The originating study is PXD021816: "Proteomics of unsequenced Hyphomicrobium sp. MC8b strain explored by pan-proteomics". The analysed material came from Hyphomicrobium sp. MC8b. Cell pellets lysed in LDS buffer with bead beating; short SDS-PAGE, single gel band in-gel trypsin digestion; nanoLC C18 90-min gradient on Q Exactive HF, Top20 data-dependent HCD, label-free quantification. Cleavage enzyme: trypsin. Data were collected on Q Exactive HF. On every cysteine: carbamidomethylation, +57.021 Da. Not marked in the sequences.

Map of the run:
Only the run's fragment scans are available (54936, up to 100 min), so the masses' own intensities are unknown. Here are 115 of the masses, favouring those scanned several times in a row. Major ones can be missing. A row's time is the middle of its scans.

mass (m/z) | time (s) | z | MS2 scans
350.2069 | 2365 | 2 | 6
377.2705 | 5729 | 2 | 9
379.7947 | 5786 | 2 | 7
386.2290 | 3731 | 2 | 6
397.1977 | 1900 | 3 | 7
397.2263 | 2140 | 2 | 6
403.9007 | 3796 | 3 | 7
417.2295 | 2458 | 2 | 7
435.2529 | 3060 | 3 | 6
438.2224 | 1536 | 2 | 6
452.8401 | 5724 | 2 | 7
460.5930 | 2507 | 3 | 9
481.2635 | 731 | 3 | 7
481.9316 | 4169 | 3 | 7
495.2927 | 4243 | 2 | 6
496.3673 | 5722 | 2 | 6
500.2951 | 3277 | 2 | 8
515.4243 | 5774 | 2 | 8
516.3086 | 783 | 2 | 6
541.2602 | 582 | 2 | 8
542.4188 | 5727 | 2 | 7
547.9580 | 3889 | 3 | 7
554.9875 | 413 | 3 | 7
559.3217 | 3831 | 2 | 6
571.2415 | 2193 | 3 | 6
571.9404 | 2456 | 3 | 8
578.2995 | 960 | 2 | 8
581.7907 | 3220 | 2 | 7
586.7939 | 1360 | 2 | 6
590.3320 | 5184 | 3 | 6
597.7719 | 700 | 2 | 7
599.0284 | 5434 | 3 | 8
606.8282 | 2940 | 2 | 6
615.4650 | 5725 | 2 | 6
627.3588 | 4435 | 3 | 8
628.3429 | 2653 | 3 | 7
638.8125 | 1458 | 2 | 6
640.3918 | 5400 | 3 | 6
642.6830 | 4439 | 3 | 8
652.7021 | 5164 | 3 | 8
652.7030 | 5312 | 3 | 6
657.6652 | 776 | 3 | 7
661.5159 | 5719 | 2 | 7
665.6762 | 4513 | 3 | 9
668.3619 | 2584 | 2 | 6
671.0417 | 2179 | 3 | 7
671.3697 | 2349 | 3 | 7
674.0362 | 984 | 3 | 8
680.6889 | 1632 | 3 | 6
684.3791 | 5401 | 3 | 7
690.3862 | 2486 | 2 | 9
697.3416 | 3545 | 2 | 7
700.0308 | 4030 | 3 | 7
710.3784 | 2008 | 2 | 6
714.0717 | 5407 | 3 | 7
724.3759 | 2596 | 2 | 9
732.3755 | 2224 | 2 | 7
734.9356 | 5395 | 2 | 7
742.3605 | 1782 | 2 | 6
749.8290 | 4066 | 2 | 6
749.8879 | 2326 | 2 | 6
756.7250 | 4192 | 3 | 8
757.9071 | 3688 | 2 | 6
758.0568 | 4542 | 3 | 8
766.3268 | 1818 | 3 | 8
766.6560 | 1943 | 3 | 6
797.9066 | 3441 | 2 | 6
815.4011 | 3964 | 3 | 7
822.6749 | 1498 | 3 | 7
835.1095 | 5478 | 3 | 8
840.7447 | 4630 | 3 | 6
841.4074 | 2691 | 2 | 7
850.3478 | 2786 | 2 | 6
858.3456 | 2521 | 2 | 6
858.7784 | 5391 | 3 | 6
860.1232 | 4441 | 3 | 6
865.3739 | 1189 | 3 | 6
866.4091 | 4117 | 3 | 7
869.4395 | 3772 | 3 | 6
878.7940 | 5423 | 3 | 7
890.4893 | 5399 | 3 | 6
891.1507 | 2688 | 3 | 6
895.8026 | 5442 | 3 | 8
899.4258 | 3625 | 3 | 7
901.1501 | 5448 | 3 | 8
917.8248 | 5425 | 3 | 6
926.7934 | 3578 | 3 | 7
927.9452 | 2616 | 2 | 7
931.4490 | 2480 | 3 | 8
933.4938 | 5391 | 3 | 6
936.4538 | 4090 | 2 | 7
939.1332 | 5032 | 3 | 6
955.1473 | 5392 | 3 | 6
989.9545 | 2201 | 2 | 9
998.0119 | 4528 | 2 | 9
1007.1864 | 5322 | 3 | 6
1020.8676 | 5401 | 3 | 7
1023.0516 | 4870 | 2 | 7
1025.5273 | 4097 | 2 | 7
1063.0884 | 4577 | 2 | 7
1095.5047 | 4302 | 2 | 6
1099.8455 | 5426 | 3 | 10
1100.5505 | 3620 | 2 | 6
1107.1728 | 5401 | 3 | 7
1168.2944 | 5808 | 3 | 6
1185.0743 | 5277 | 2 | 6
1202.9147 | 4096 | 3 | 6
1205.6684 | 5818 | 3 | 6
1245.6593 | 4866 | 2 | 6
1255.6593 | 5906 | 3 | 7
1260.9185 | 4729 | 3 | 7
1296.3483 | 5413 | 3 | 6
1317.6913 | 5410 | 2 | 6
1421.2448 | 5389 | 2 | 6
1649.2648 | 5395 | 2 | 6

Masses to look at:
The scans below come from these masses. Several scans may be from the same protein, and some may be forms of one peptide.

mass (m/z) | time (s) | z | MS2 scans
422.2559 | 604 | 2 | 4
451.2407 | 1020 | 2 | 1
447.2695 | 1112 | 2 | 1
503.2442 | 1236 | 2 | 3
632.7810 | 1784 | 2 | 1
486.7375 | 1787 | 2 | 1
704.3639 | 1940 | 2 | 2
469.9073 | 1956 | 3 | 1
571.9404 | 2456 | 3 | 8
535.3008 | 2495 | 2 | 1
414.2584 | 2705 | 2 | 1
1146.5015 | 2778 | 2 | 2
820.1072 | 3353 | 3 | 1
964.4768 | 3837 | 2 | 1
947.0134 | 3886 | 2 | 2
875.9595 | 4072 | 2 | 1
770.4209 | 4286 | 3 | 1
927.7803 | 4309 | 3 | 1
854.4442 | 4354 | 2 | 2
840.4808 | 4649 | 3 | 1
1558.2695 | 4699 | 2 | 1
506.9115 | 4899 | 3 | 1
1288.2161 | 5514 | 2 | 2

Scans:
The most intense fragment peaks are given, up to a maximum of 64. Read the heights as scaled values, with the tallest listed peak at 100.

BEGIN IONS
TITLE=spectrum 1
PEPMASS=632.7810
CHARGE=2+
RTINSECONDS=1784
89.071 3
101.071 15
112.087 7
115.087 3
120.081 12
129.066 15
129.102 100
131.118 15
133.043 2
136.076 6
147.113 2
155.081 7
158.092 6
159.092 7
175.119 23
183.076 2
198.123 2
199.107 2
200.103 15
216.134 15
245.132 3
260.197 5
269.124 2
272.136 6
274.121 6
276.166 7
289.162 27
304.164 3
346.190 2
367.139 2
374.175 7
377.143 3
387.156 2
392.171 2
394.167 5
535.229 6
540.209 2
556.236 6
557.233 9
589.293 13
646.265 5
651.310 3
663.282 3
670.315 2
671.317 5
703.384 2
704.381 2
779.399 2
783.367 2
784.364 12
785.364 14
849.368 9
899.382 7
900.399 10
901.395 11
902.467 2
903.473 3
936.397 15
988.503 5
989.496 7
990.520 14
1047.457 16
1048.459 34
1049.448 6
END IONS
Assigned peaks: 101.071 is a2+, 112.087 is immonium R-NH3, 129.066 is b2+, 158.092 is y1-NH3+, 159.092 is immonium W, 175.119 is y1+, 200.103 is b3+, 272.136 is y2-NH3+, 289.162 is y2+, 535.229 is y4+, 646.265 is y5-NH3+, 663.282 is y5+, 849.368 is y6+, 936.397 is y7+
Candidate: GAAQSWQMDNR picked at isotope +1 - 99%

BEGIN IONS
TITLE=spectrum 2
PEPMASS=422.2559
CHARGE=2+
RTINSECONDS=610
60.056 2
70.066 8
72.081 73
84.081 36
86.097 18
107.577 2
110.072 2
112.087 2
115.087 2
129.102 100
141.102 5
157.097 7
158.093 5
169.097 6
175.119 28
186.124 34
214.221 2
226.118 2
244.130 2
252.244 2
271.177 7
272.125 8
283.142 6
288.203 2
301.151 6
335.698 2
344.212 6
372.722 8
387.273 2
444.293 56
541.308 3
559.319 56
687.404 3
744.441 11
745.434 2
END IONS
Assigned peaks: 72.081 is immonium V, 84.081 is immonium K-NH3, 86.097 is immonium L/I, 112.087 is immonium R-NH3, 129.102 is a2+, 157.097 is b2+, 158.093 is y1-NH3+, 175.119 is y1+, 186.124 is int GK, 244.130 is int KD, 271.177 is y2-NH3+, 272.125 is int DGV, 288.203 is y2+, 301.151 is int GKD, 335.698 is y6-NH3++, 344.212 is y6++, 372.722 is y7++, 387.273 is y3+, 444.293 is y4+, 541.308 is y5-H2O+, 559.319 is y5+, 744.441 is y7+
Candidate: VGKDGVIR - 99%

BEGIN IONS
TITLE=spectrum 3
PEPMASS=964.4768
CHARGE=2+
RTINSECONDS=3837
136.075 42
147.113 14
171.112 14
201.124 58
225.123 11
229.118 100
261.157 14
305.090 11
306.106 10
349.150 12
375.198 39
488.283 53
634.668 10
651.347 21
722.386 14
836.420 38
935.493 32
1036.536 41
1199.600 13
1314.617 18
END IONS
Assigned peaks: 136.075 is immonium Y, 147.113 is y1+, 171.112 is int LG, 201.124 is a2+, 229.118 is b2+, 261.157 is y2+, 349.150 is int NAY, 375.198 is y3+, 488.283 is y4+, 651.347 is y5+, 722.386 is y6+, 836.420 is y7+, 935.493 is y8+, 1036.536 is y9+, 1199.600 is y10+, 1314.617 is y11+
Candidate: VELGSQDYTVNAYLNNK - 99%

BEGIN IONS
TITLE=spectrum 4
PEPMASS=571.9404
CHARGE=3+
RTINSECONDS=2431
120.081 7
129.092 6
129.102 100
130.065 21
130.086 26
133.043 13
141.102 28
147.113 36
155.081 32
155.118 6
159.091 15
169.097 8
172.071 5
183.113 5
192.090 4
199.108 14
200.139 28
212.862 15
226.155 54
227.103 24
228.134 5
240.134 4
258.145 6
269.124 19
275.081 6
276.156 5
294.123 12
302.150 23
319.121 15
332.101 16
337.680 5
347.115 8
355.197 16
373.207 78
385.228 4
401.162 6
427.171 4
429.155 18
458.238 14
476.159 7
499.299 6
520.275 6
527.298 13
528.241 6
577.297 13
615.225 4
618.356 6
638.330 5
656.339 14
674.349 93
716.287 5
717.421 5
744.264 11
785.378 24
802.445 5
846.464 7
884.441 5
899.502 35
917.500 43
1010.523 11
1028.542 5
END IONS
Assigned peaks: 120.081 is immonium F, 129.102 is y1-H2O+, 130.086 is y1-NH3+, 133.043 is immonium C(cam), 141.102 is a2+, 147.113 is y1+, 159.091 is immonium W, 169.097 is b2+, 258.145 is y2-H2O+, 269.124 is int PGN, 276.156 is y2+, 302.150 is int PGF, 332.101 is int GNC, 337.680 is y6++, 355.197 is y3-H2O+, 373.207 is y3+, 429.155 is int PGNC, 476.159 is int CWE, 520.275 is y4+, 527.298 is int PKPGF, 528.241 is int PGFPE, 577.297 is y5+, 656.339 is y6-H2O+, 674.349 is y6+, 802.445 is y7+, 899.502 is y8+, 1010.523 is y9-H2O+, 1028.542 is y9+
Candidate: APGNCWEPKPGFPEK - 99%
Likely interfering peptide: NIAEVTTAVAR [z=2] - 228.134 is b2+, 618.356 is y6+, 717.421 is y7+, 846.464 is y8+, 917.500 is y9+

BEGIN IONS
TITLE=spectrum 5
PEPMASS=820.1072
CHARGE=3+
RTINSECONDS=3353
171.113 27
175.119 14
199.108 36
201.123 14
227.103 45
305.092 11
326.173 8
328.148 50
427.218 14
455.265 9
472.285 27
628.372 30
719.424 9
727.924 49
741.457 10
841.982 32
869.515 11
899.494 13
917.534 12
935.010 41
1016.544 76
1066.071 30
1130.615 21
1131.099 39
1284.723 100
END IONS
Assigned peaks: 171.113 is a2+, 175.119 is y1+, 199.108 is b2+, 201.123 is int IS, 227.103 is int PE, 328.148 is b3+, 427.218 is b4+, 455.265 is y4-NH3+, 472.285 is y4+, 628.372 is y6+, 719.424 is y13-NH3++, 727.924 is y13++, 741.457 is y7+, 841.982 is y15++, 869.515 is y8+, 899.494 is y16++, 935.010 is y17++, 1016.544 is y18++, 1066.071 is y19++, 1130.615 is y20++
Candidate: TPEVYADIDRTKAEQLGVPISR - 99%

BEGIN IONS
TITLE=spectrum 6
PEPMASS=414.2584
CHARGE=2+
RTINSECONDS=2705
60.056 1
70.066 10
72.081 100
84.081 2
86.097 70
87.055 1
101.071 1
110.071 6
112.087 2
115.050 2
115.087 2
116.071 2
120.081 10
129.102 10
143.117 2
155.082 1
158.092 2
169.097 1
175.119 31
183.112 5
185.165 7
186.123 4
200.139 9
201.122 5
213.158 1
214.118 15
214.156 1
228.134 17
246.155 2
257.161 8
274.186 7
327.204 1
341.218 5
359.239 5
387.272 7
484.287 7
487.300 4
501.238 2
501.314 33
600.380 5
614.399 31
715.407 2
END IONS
Assigned peaks: 72.081 is immonium V, 86.097 is immonium L/I, 87.055 is a2+, 112.087 is immonium R-NH3, 115.050 is b2+, 158.092 is y1-NH3+, 175.119 is y1+, 185.165 is int VL-CO, 186.123 is a3+, 200.139 is int LN-CO, 213.158 is int VL, 214.118 is b3+, 228.134 is int LN, 257.161 is y2-NH3+, 274.186 is y2+, 327.204 is b4+, 341.218 is int LNI, 387.272 is y3+, 484.287 is y4-NH3+, 501.314 is y4+, 614.399 is y5+
Candidate: GGVLNIVR - 99%

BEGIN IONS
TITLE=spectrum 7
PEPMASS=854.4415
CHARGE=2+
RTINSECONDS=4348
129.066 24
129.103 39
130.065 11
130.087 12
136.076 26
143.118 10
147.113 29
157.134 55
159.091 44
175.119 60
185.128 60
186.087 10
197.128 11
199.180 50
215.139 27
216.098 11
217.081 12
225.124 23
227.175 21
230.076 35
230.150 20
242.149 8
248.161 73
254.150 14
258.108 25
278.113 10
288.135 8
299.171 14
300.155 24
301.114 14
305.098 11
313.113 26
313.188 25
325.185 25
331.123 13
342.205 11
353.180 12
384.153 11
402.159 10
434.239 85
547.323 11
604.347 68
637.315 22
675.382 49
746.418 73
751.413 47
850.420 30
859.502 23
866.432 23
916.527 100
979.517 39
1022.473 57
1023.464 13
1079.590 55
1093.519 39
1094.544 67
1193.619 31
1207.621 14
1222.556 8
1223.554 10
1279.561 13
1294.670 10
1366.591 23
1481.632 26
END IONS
Assigned peaks: 129.066 is int AG, 129.103 is y1-H2O+, 130.087 is y1-NH3+, 136.076 is immonium Y, 147.113 is y1+, 157.134 is a2+, 159.091 is immonium W, 185.128 is b2+, 186.087 is int AN, 216.098 is int TN, 217.081 is int DT, 230.076 is int ND, 230.150 is y2-H2O+, 242.149 is int GLA, 248.161 is y2+, 278.113 is int NY, 288.135 is int WT, 299.171 is b3+, 301.114 is int AND, 313.113 is int NDT-H2O, 313.188 is int GLAA, 331.123 is int NDT, 402.159 is int ANDT, 434.239 is y3+, 547.323 is y4+, 604.347 is y5+, 675.382 is y6+, 746.418 is y7+, 859.502 is y8+, 916.527 is y9+, 1079.590 is y10+, 1294.670 is y12+
Candidate: IANDTNYGLAAGLWTK - 99%

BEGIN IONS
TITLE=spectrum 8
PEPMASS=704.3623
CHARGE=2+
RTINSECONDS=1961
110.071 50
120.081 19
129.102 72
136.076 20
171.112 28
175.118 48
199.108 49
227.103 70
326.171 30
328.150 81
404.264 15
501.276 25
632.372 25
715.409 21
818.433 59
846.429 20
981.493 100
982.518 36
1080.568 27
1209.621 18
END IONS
Assigned peaks: 129.102 is y1-H2O+, 136.076 is immonium Y, 171.112 is a2+, 199.108 is b2+, 227.103 is int PE, 326.171 is int PEV, 328.150 is b3+, 404.264 is y3+, 501.276 is y4-H2O+, 632.372 is y5+, 818.433 is y7+, 981.493 is y8+, 1080.568 is y9+, 1209.621 is y10+
Candidate: TPEVYADIDRTK - 99%

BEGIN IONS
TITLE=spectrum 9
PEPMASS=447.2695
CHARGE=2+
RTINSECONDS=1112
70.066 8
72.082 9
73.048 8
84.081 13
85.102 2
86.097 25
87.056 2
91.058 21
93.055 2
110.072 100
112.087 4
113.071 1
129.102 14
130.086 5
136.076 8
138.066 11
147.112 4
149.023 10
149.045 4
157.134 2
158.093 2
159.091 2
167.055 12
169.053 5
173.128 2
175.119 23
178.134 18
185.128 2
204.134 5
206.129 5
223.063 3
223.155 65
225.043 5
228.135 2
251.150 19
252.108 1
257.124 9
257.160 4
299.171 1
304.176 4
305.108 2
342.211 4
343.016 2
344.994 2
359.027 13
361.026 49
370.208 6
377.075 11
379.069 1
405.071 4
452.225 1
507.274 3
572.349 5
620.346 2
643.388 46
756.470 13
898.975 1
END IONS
Assigned peaks: 72.082 is immonium V, 86.097 is immonium L/I, 87.056 is immonium N, 110.072 is immonium H, 112.087 is immonium R-NH3, 157.134 is int IA-CO, 158.093 is y1-NH3+, 175.119 is y1+, 185.128 is int IA, 223.155 is a2+, 228.135 is int NL, 251.150 is b2+, 257.124 is int AAN, 257.160 is y2-NH3+, 299.171 is int ANL, 304.176 is b3-H2O+, 370.208 is int IAAN, 507.274 is b5+, 572.349 is y5+, 620.346 is b6+, 643.388 is y6+, 756.470 is y7+
Candidate: HIAANLVR - 99%

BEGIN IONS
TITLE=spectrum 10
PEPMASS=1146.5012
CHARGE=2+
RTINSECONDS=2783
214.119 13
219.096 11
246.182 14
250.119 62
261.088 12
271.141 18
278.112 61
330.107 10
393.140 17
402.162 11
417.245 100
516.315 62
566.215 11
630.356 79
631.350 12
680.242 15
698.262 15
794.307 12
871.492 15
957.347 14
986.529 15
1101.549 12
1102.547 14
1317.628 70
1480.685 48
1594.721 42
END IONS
Assigned peaks: none
Candidate: no peptide assigned

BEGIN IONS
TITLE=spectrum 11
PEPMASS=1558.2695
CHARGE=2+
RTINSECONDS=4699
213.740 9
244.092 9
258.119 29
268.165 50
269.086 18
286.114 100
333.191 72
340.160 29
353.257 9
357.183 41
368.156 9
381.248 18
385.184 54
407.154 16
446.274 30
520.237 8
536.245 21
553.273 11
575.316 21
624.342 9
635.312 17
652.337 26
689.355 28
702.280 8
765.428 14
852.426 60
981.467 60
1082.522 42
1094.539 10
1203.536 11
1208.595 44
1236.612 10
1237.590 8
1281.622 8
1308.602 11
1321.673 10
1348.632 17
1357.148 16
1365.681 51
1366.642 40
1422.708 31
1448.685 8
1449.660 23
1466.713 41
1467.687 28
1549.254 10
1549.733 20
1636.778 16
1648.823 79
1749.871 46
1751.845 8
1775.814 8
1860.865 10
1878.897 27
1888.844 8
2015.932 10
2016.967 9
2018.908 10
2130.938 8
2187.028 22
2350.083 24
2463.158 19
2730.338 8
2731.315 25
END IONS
Assigned peaks: 244.092 is int NE, 268.165 is int VPA, 269.086 is b3-H2O+, 333.191 is y2+, 368.156 is b4-H2O+, 381.248 is int PAVI, 407.154 is int EYN, 446.274 is y3+, 520.237 is int NLEY, 536.245 is b6-H2O+, 575.316 is y4+, 635.312 is b7-H2O+, 689.355 is y5+, 852.426 is y6+, 981.467 is y7+, 1082.522 is b11-H2O+, 1094.539 is y8+, 1208.595 is y9+, 1237.590 is b12+, 1281.622 is y21++, 1321.673 is y10+, 1348.632 is b13-H2O+, 1357.148 is y23-NH3++, 1365.681 is y23++, 1366.642 is b13+, 1422.708 is y11+, 1449.660 is b14-H2O+, 1467.687 is b14+, 1549.254 is parent-H2O++, 1549.733 is parent-NH3++, 1648.823 is y13+, 1749.871 is y14+, 1860.865 is y15-H2O+, 1878.897 is y15+, 2015.932 is y16+, 2187.028 is y18+, 2350.083 is y19+, 2463.158 is y20+, 2730.338 is y23+
Candidate: DGNVPAVIYGNHETPETINLEYNELWK - 90%

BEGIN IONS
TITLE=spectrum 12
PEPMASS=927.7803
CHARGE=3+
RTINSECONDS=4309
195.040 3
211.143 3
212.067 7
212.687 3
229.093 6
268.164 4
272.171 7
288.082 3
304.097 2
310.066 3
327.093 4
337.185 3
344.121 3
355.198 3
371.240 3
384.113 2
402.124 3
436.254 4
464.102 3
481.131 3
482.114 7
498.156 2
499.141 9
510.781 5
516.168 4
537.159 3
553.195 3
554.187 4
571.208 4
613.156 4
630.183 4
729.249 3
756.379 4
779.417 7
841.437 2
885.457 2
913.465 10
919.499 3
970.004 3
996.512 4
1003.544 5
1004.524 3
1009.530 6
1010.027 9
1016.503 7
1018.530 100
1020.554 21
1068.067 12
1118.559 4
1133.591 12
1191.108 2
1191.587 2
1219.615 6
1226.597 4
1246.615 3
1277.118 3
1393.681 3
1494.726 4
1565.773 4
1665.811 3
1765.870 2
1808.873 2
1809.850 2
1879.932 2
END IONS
Assigned peaks: 211.143 is int PI, 212.067 is b2-NH3+, 229.093 is b2+, 268.164 is int PIG, 272.171 is y2+, 288.082 is int DGD, 304.097 is int GDM, 327.093 is b3-NH3+, 344.121 is b3+, 355.198 is int PIGS, 371.240 is y3+, 384.113 is b4-NH3+, 402.124 is int NDGD, 498.156 is b5-H2O+, 499.141 is b5-NH3+, 510.781 is y9++, 516.168 is b5+, 630.183 is b6-NH3+, 729.249 is b7-NH3+, 756.379 is y13++, 841.437 is y15++, 913.465 is y17++, 919.499 is y8+, 970.004 is y18++, 1003.544 is y9-NH3+, 1009.530 is y19-H2O++, 1010.027 is y19-NH3++, 1018.530 is y19++, 1020.554 is y9+, 1068.067 is y20++, 1118.559 is y10-NH3+, 1133.591 is y21++, 1191.108 is y22++, 1219.615 is y23++, 1246.615 is y11-NH3+, 1277.118 is y24++, 1393.681 is y12-NH3+, 1494.726 is y13-NH3+, 1565.773 is y14-NH3+, 1808.873 is y17-NH3+
Candidate: NNDGDMVPIGSVATFQDTTGAYRVPR - 99%

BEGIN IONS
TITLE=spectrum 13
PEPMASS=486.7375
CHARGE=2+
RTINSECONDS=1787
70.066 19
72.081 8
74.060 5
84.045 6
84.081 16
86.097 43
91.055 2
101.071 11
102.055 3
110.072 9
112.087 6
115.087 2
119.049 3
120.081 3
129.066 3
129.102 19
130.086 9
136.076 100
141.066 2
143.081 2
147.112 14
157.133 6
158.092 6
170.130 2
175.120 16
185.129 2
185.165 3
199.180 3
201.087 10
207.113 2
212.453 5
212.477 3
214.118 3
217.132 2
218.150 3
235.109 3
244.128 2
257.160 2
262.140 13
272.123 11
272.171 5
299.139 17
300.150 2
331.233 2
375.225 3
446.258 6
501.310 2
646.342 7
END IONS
Assigned peaks: 84.045 is immonium E-H2O, 84.081 is immonium K-NH3, 86.097 is immonium L/I, 102.055 is immonium E, 129.102 is y1-H2O+, 130.086 is y1-NH3+, 136.076 is immonium Y, 147.112 is y1+, 157.133 is int AL-CO, 185.129 is int AL, 201.087 is int AE, 207.113 is int YA-CO, 235.109 is int YA, 244.128 is y2-H2O+, 262.140 is y2+, 272.123 is int AEA, 299.139 is a2+, 375.225 is y3+, 446.258 is y4+, 646.342 is y6+
Candidate: YYAEALDK - 98%

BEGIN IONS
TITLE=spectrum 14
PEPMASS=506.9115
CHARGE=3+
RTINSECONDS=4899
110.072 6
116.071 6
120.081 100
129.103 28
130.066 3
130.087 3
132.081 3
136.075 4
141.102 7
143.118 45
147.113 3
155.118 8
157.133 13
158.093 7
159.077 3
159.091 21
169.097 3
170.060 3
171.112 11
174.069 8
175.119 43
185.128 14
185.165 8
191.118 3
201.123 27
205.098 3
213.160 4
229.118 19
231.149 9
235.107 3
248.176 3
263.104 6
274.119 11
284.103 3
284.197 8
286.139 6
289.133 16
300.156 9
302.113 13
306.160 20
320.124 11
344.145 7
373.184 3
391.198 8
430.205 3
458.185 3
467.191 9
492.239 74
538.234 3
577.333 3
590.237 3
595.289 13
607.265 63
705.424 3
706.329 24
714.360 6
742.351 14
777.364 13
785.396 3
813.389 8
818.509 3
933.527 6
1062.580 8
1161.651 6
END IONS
Assigned peaks: 120.081 is immonium F, 143.118 is int AV-CO, 158.093 is y1-NH3+, 159.091 is immonium W, 171.112 is int AV, 175.119 is y1+, 205.098 is int FG, 235.107 is int FD-CO, 248.176 is a2+, 263.104 is int FD, 274.119 is int DW-CO, 286.139 is int AVD, 289.133 is y2-NH3+, 302.113 is int DW, 306.160 is y2+, 320.124 is int DFG, 373.184 is b3-H2O+, 391.198 is b3+, 467.191 is int FDFG, 492.239 is y3+, 590.237 is y4-NH3+, 595.289 is b5+, 607.265 is y4+, 706.329 is y5+, 714.360 is a6+, 742.351 is b6+, 777.364 is y6+, 785.396 is a7+, 813.389 is b7+
Candidate: KFDFGFAVDWMR - 99%

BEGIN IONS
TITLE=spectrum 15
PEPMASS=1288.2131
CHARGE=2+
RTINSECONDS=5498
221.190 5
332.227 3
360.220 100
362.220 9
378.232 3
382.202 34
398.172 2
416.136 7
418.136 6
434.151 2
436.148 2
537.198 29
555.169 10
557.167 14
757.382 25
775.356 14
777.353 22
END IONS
Assigned peaks: none
Candidate: unknown

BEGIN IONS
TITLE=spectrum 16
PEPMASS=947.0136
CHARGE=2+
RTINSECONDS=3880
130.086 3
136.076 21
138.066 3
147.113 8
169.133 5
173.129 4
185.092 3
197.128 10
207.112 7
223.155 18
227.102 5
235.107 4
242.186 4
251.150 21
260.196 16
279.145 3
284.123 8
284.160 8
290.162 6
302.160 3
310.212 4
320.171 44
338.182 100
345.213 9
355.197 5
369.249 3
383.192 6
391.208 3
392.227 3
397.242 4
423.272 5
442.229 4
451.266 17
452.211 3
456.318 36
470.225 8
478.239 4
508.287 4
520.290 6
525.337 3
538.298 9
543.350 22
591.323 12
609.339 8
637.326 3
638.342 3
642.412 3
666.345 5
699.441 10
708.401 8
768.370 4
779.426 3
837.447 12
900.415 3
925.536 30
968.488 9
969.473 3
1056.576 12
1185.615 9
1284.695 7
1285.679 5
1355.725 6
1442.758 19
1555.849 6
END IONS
Assigned peaks: 130.086 is y1-NH3+, 147.113 is y1+, 169.133 is int PV-CO, 173.129 is a2+, 185.092 is int SP, 197.128 is int PV, 223.155 is int IH-CO, 227.102 is int PE, 242.186 is y2-H2O+, 251.150 is int IH, 260.196 is y2+, 284.123 is int PEG, 284.160 is int VSP, 310.212 is int PVI, 320.171 is b3-H2O+, 338.182 is b3+, 383.192 is int PEGV, 397.242 is int SPVI, 423.272 is a4+, 451.266 is b4+, 456.318 is y4+, 470.225 is int PEGVS, 520.290 is b5-H2O+, 525.337 is y5-H2O+, 538.298 is b5+, 543.350 is y5+, 591.323 is b6-H2O+, 609.339 is b6+, 642.412 is y6+, 699.441 is y7+, 708.401 is b7+, 837.447 is b8+, 925.536 is y9+, 968.488 is b9+, 1056.576 is y10+, 1185.615 is y11+, 1284.695 is y12+, 1355.725 is y13+, 1442.758 is y14+, 1555.849 is y15+
Candidate: SIHISAVT[Formyl]MPEGVSPVIK - 90%

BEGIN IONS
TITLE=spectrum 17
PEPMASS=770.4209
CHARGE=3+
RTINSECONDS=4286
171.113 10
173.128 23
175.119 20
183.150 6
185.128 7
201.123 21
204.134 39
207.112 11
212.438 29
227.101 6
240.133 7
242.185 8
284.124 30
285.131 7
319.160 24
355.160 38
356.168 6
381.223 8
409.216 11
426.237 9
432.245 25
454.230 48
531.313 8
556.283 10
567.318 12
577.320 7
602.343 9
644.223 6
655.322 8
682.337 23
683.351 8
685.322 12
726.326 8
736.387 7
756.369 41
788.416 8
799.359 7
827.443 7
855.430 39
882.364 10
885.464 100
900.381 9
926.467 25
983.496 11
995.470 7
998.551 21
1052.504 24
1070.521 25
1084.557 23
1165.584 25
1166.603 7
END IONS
Assigned peaks: 171.113 is int AV, 173.128 is a2+, 185.128 is int LA, 201.123 is b2+, 204.134 is y2+, 242.185 is int LK, 284.124 is int PGE, 285.131 is int HF, 319.160 is y3+, 355.160 is int PGEA, 356.168 is int AHF, 381.223 is a4+, 409.216 is b4+, 432.245 is y4+, 454.230 is int PGEAV, 531.313 is y5+, 556.283 is b5+, 602.343 is y6+, 685.322 is b6+, 756.369 is b7+, 788.416 is y8+, 827.443 is a8+, 855.430 is b8+, 885.464 is y9+, 926.467 is b9+, 983.496 is b10+, 998.551 is y10+, 1052.504 is b11-H2O+, 1070.521 is b11+, 1165.584 is b12-H2O+
Candidate: SLAHFEAVAGSLKLPGEAVIDGK - 99%

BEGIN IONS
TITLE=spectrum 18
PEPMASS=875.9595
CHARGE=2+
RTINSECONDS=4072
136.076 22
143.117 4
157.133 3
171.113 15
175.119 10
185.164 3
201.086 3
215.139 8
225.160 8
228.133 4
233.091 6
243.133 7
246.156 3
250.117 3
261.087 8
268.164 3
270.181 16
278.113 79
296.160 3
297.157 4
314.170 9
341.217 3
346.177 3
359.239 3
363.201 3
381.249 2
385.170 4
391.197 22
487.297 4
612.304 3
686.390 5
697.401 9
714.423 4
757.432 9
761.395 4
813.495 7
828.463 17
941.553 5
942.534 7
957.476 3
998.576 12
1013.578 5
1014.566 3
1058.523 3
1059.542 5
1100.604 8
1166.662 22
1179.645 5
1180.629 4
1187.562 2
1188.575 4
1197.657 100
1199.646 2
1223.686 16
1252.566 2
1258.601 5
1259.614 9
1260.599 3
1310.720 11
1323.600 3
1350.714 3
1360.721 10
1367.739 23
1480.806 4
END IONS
Assigned peaks: 136.076 is immonium Y, 175.119 is y1+, 201.086 is int AE, 228.133 is int NL, 246.156 is y2+, 250.117 is a2+, 261.087 is b2-NH3+, 278.113 is b2+, 341.217 is int VQL, 359.239 is y3+, 363.201 is a3+, 385.170 is int PSAE, 391.197 is b3+, 487.297 is y4+, 697.401 is y6-NH3+, 714.423 is y6+, 813.495 is y7+, 942.534 is y8+, 1013.578 is y9+, 1100.604 is y10+, 1179.645 is y11-H2O+, 1180.629 is y11-NH3+, 1197.657 is y11+, 1360.721 is y12+
Candidate: YNLYPSAEVQVQLAR - 99%

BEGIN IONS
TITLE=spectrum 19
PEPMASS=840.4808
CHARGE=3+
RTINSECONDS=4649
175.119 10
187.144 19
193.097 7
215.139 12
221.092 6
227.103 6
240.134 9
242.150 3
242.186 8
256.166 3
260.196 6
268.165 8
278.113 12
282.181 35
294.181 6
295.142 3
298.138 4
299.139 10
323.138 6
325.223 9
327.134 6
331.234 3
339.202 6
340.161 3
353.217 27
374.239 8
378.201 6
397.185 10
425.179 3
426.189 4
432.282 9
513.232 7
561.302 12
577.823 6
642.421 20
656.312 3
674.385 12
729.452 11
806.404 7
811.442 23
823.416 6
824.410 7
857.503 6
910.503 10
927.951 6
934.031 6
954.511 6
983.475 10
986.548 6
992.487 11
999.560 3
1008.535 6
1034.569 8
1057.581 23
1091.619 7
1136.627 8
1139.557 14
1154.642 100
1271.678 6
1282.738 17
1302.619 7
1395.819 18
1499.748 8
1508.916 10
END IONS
Assigned peaks: 187.144 is int LT-CO, 215.139 is int LT, 240.134 is int APA, 242.186 is y2-H2O+, 256.166 is int ALA, 260.196 is y2+, 282.181 is b3+, 298.138 is int PAE, 325.223 is a4+, 331.234 is y3+, 353.217 is b4+, 432.282 is y4+, 513.232 is int PAEQS, 577.823 is y11++, 642.421 is y6+, 729.452 is y7+, 857.503 is y8+, 986.548 is y9+, 1057.581 is y10+, 1136.627 is y11-H2O+, 1154.642 is y11+, 1282.738 is y12+, 1395.819 is y13+
Candidate: IAPALAMGNSVVLKPAEQSPLTALK - 99%
Likely interfering peptide: GYGFIQPEEGGNDVFVHISAVER [z=3] - 175.119 is y1+, 221.092 is b2+, 278.113 is b3+, 425.179 is b4+, 561.302 is y5+, 674.385 is y6+, 811.442 is y7+, 910.503 is y8+, 1271.678 is y11+, 1499.748 is y14+

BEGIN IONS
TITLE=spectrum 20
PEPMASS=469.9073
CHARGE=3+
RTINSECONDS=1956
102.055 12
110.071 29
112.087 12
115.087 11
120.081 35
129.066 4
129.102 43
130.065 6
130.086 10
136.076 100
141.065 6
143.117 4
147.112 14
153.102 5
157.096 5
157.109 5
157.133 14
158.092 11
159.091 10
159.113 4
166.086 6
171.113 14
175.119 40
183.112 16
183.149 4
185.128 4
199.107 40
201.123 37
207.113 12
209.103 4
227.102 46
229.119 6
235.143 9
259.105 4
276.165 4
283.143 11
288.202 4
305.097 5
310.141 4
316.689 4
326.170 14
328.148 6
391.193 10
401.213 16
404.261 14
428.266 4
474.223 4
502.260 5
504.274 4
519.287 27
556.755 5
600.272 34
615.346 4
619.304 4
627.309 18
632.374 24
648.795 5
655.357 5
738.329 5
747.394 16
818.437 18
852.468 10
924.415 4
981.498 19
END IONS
The same neutral mass as scan 8, at another charge and at about the same time. The peaks in common include scan 8's b2+, b3+, y3+, y5+, y7+ and y8+.
Assigned peaks: 102.055 is immonium E, 112.087 is immonium R-NH3, 129.102 is y1-H2O+, 130.086 is y1-NH3+, 136.076 is immonium Y, 147.112 is y1+, 171.113 is a2+, 199.107 is b2+, 310.141 is b3-H2O+, 316.689 is y5++, 326.170 is int PEV, 328.148 is b3+, 401.213 is y7-NH3++, 404.261 is y3+, 502.260 is y4-NH3+, 519.287 is y4+, 615.346 is y5-NH3+, 632.374 is y5+, 747.394 is y6+, 818.437 is y7+, 981.498 is y8+
Candidate: TPEVYADIDRTK - 99%

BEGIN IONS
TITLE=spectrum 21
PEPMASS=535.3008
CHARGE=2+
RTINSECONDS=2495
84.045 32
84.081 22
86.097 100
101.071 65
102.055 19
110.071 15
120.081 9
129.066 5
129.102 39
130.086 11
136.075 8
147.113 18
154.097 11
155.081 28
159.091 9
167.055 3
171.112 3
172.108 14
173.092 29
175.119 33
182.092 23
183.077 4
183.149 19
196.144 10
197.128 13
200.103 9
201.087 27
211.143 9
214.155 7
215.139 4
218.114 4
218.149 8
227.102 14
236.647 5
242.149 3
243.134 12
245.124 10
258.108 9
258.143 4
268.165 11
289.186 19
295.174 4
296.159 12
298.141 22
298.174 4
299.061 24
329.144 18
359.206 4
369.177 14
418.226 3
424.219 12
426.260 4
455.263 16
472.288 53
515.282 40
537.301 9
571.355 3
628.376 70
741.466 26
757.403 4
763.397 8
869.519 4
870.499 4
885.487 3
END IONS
Against scan 5, this peptide measures about 1388.71 Da lighter. The peaks in common include scan 5's y1+, y4+, y6+, y7+ and y8+.
Assigned peaks: 84.045 is immonium E-H2O, 86.097 is immonium L/I, 101.071 is immonium Q, 102.055 is immonium E, 173.092 is a2+, 175.119 is y1+, 183.077 is b2-H2O+, 201.087 is b2+, 245.124 is y2-NH3+, 298.174 is int PIS, 329.144 is b3+, 424.219 is b4-H2O+, 426.260 is y8-H2O++, 455.263 is y4-NH3+, 472.288 is y4+, 571.355 is y5+, 628.376 is y6+, 741.466 is y7+, 869.519 is y8+
Candidate: AEQLGVPISR - 90%

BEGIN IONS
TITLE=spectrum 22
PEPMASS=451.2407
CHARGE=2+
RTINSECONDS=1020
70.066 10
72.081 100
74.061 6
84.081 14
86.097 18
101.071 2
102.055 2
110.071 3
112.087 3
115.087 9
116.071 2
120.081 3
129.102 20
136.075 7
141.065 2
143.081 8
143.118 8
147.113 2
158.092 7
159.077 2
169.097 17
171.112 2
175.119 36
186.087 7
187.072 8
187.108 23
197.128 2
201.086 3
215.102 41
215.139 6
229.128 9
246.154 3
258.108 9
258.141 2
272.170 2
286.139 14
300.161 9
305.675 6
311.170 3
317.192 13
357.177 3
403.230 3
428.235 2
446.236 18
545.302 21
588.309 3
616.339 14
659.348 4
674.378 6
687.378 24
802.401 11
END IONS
Assigned peaks: 72.081 is immonium V, 102.055 is immonium E, 112.087 is immonium R-NH3, 115.087 is int AA-CO, 143.081 is int AA, 143.118 is int AV-CO, 158.092 is y1-NH3+, 159.077 is int DA-CO, 171.112 is int AV, 175.119 is y1+, 187.072 is int DA, 187.108 is a2+, 201.086 is int EA, 215.102 is b2+, 229.128 is y2-NH3+, 246.154 is y2+, 258.108 is int DAA, 258.141 is a3+, 286.139 is b3+, 300.161 is y3-NH3+, 317.192 is y3+, 357.177 is b4+, 446.236 is y4+, 545.302 is y5+, 616.339 is y6+, 687.378 is y7+, 802.401 is y8+
Candidate: VDAAVEAAR - 99%

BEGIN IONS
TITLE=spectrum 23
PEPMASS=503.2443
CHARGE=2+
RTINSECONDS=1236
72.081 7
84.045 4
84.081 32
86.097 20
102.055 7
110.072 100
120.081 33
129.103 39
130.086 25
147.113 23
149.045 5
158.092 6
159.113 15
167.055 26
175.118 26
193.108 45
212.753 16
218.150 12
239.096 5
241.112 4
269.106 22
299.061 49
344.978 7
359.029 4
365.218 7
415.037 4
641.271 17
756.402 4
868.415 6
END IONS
Assigned peaks: none
Candidate: unassigned

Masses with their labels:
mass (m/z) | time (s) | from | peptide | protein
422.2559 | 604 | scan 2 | VGKDGVIR | rplY
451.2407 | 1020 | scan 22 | VDAAVEAAR | Efflux pump membrane transporter (A0A1I7NER9)
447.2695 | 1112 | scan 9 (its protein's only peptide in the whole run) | HIAANLVR | coaD (rests on one peptide)
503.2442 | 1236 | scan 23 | unlabelled | -
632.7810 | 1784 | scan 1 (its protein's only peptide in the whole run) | GAAQSWQMDNR picked at isotope +1 | 3-hydroxyisobutyrate dehydrogenase (A0A1I7NWW6) (rests on one peptide)
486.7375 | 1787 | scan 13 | YYAEALDK | Aldehyde dehydrogenase (N0B411)
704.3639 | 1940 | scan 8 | TPEVYADIDRTK | Efflux pump membrane transporter (A0A1I7NER9)
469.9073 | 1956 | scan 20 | TPEVYADIDRTK | Efflux pump membrane transporter (A0A1I7NER9)
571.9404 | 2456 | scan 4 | APGNCWEPKPGFPEK | -
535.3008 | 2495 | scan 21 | AEQLGVPISR | Efflux pump membrane transporter (A0A1I7NER9)
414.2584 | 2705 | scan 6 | GGVLNIVR | rplY
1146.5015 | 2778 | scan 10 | unlabelled | -
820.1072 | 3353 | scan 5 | TPEVYADIDRTKAEQLGVPISR | Efflux pump membrane transporter (A0A1I7NER9)
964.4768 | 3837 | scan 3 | VELGSQDYTVNAYLNNK | Efflux pump membrane transporter (A0A1I7NER9)
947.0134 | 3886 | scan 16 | SIHISAVT[Formyl]MPEGVSPVIK | rplY
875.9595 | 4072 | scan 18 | YNLYPSAEVQVQLAR | Efflux pump membrane transporter (A0A1I7NER9)
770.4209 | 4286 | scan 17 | SLAHFEAVAGSLKLPGEAVIDGK | Aldehyde dehydrogenase (N0B411)
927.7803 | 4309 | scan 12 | NNDGDMVPIGSVATFQDTTGAYRVPR | Efflux pump membrane transporter (A0A1I7NER9)
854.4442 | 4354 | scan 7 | IANDTNYGLAAGLWTK | Aldehyde dehydrogenase (N0B411)
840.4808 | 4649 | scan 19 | IAPALAMGNSVVLKPAEQSPLTALK | Aldehyde dehydrogenase (N0B411)
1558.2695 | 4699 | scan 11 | DGNVPAVIYGNHETPETINLEYNELWK | a variant or close relative of rplY
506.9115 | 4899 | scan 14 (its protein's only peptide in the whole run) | KFDFGFAVDWMR | 3-hydroxyisobutyrate dehydrogenase (A0A1I7NWW6) (rests on one peptide)
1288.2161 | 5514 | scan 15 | unlabelled | -

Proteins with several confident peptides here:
- Scans 1 and 14: 2 peptides of 3-hydroxyisobutyrate dehydrogenase (SAMN04488557_4155, A0A1I7NWW6, Hyphomicrobium facile). These scans cover residues 211-221 and 229-240 of its 293 residues.
- Scans 2, 6, 11 and 16: 4 peptides of Large ribosomal subunit protein bL25 (rplY, A0A1I7MYP5, Hyphomicrobium facile) or of its close relatives.
- Scans 3, 5, 8, 12, 18, 20, 21 and 22: 7 peptides of Efflux pump membrane transporter (SAMN04488557_1866, A0A1I7NER9, Hyphomicrobium facile). These scans cover residues 271-287, 734-755, 803-843 and 971-979 of its 1064 residues.
- Scans 7, 13, 17 and 19: 4 peptides of Aldehyde dehydrogenase (HYPDE_32908, N0B411, Hyphomicrobium denitrificans). These scans cover residues 3-25, 128-135, 176-200 and 419-434 of its 495 residues.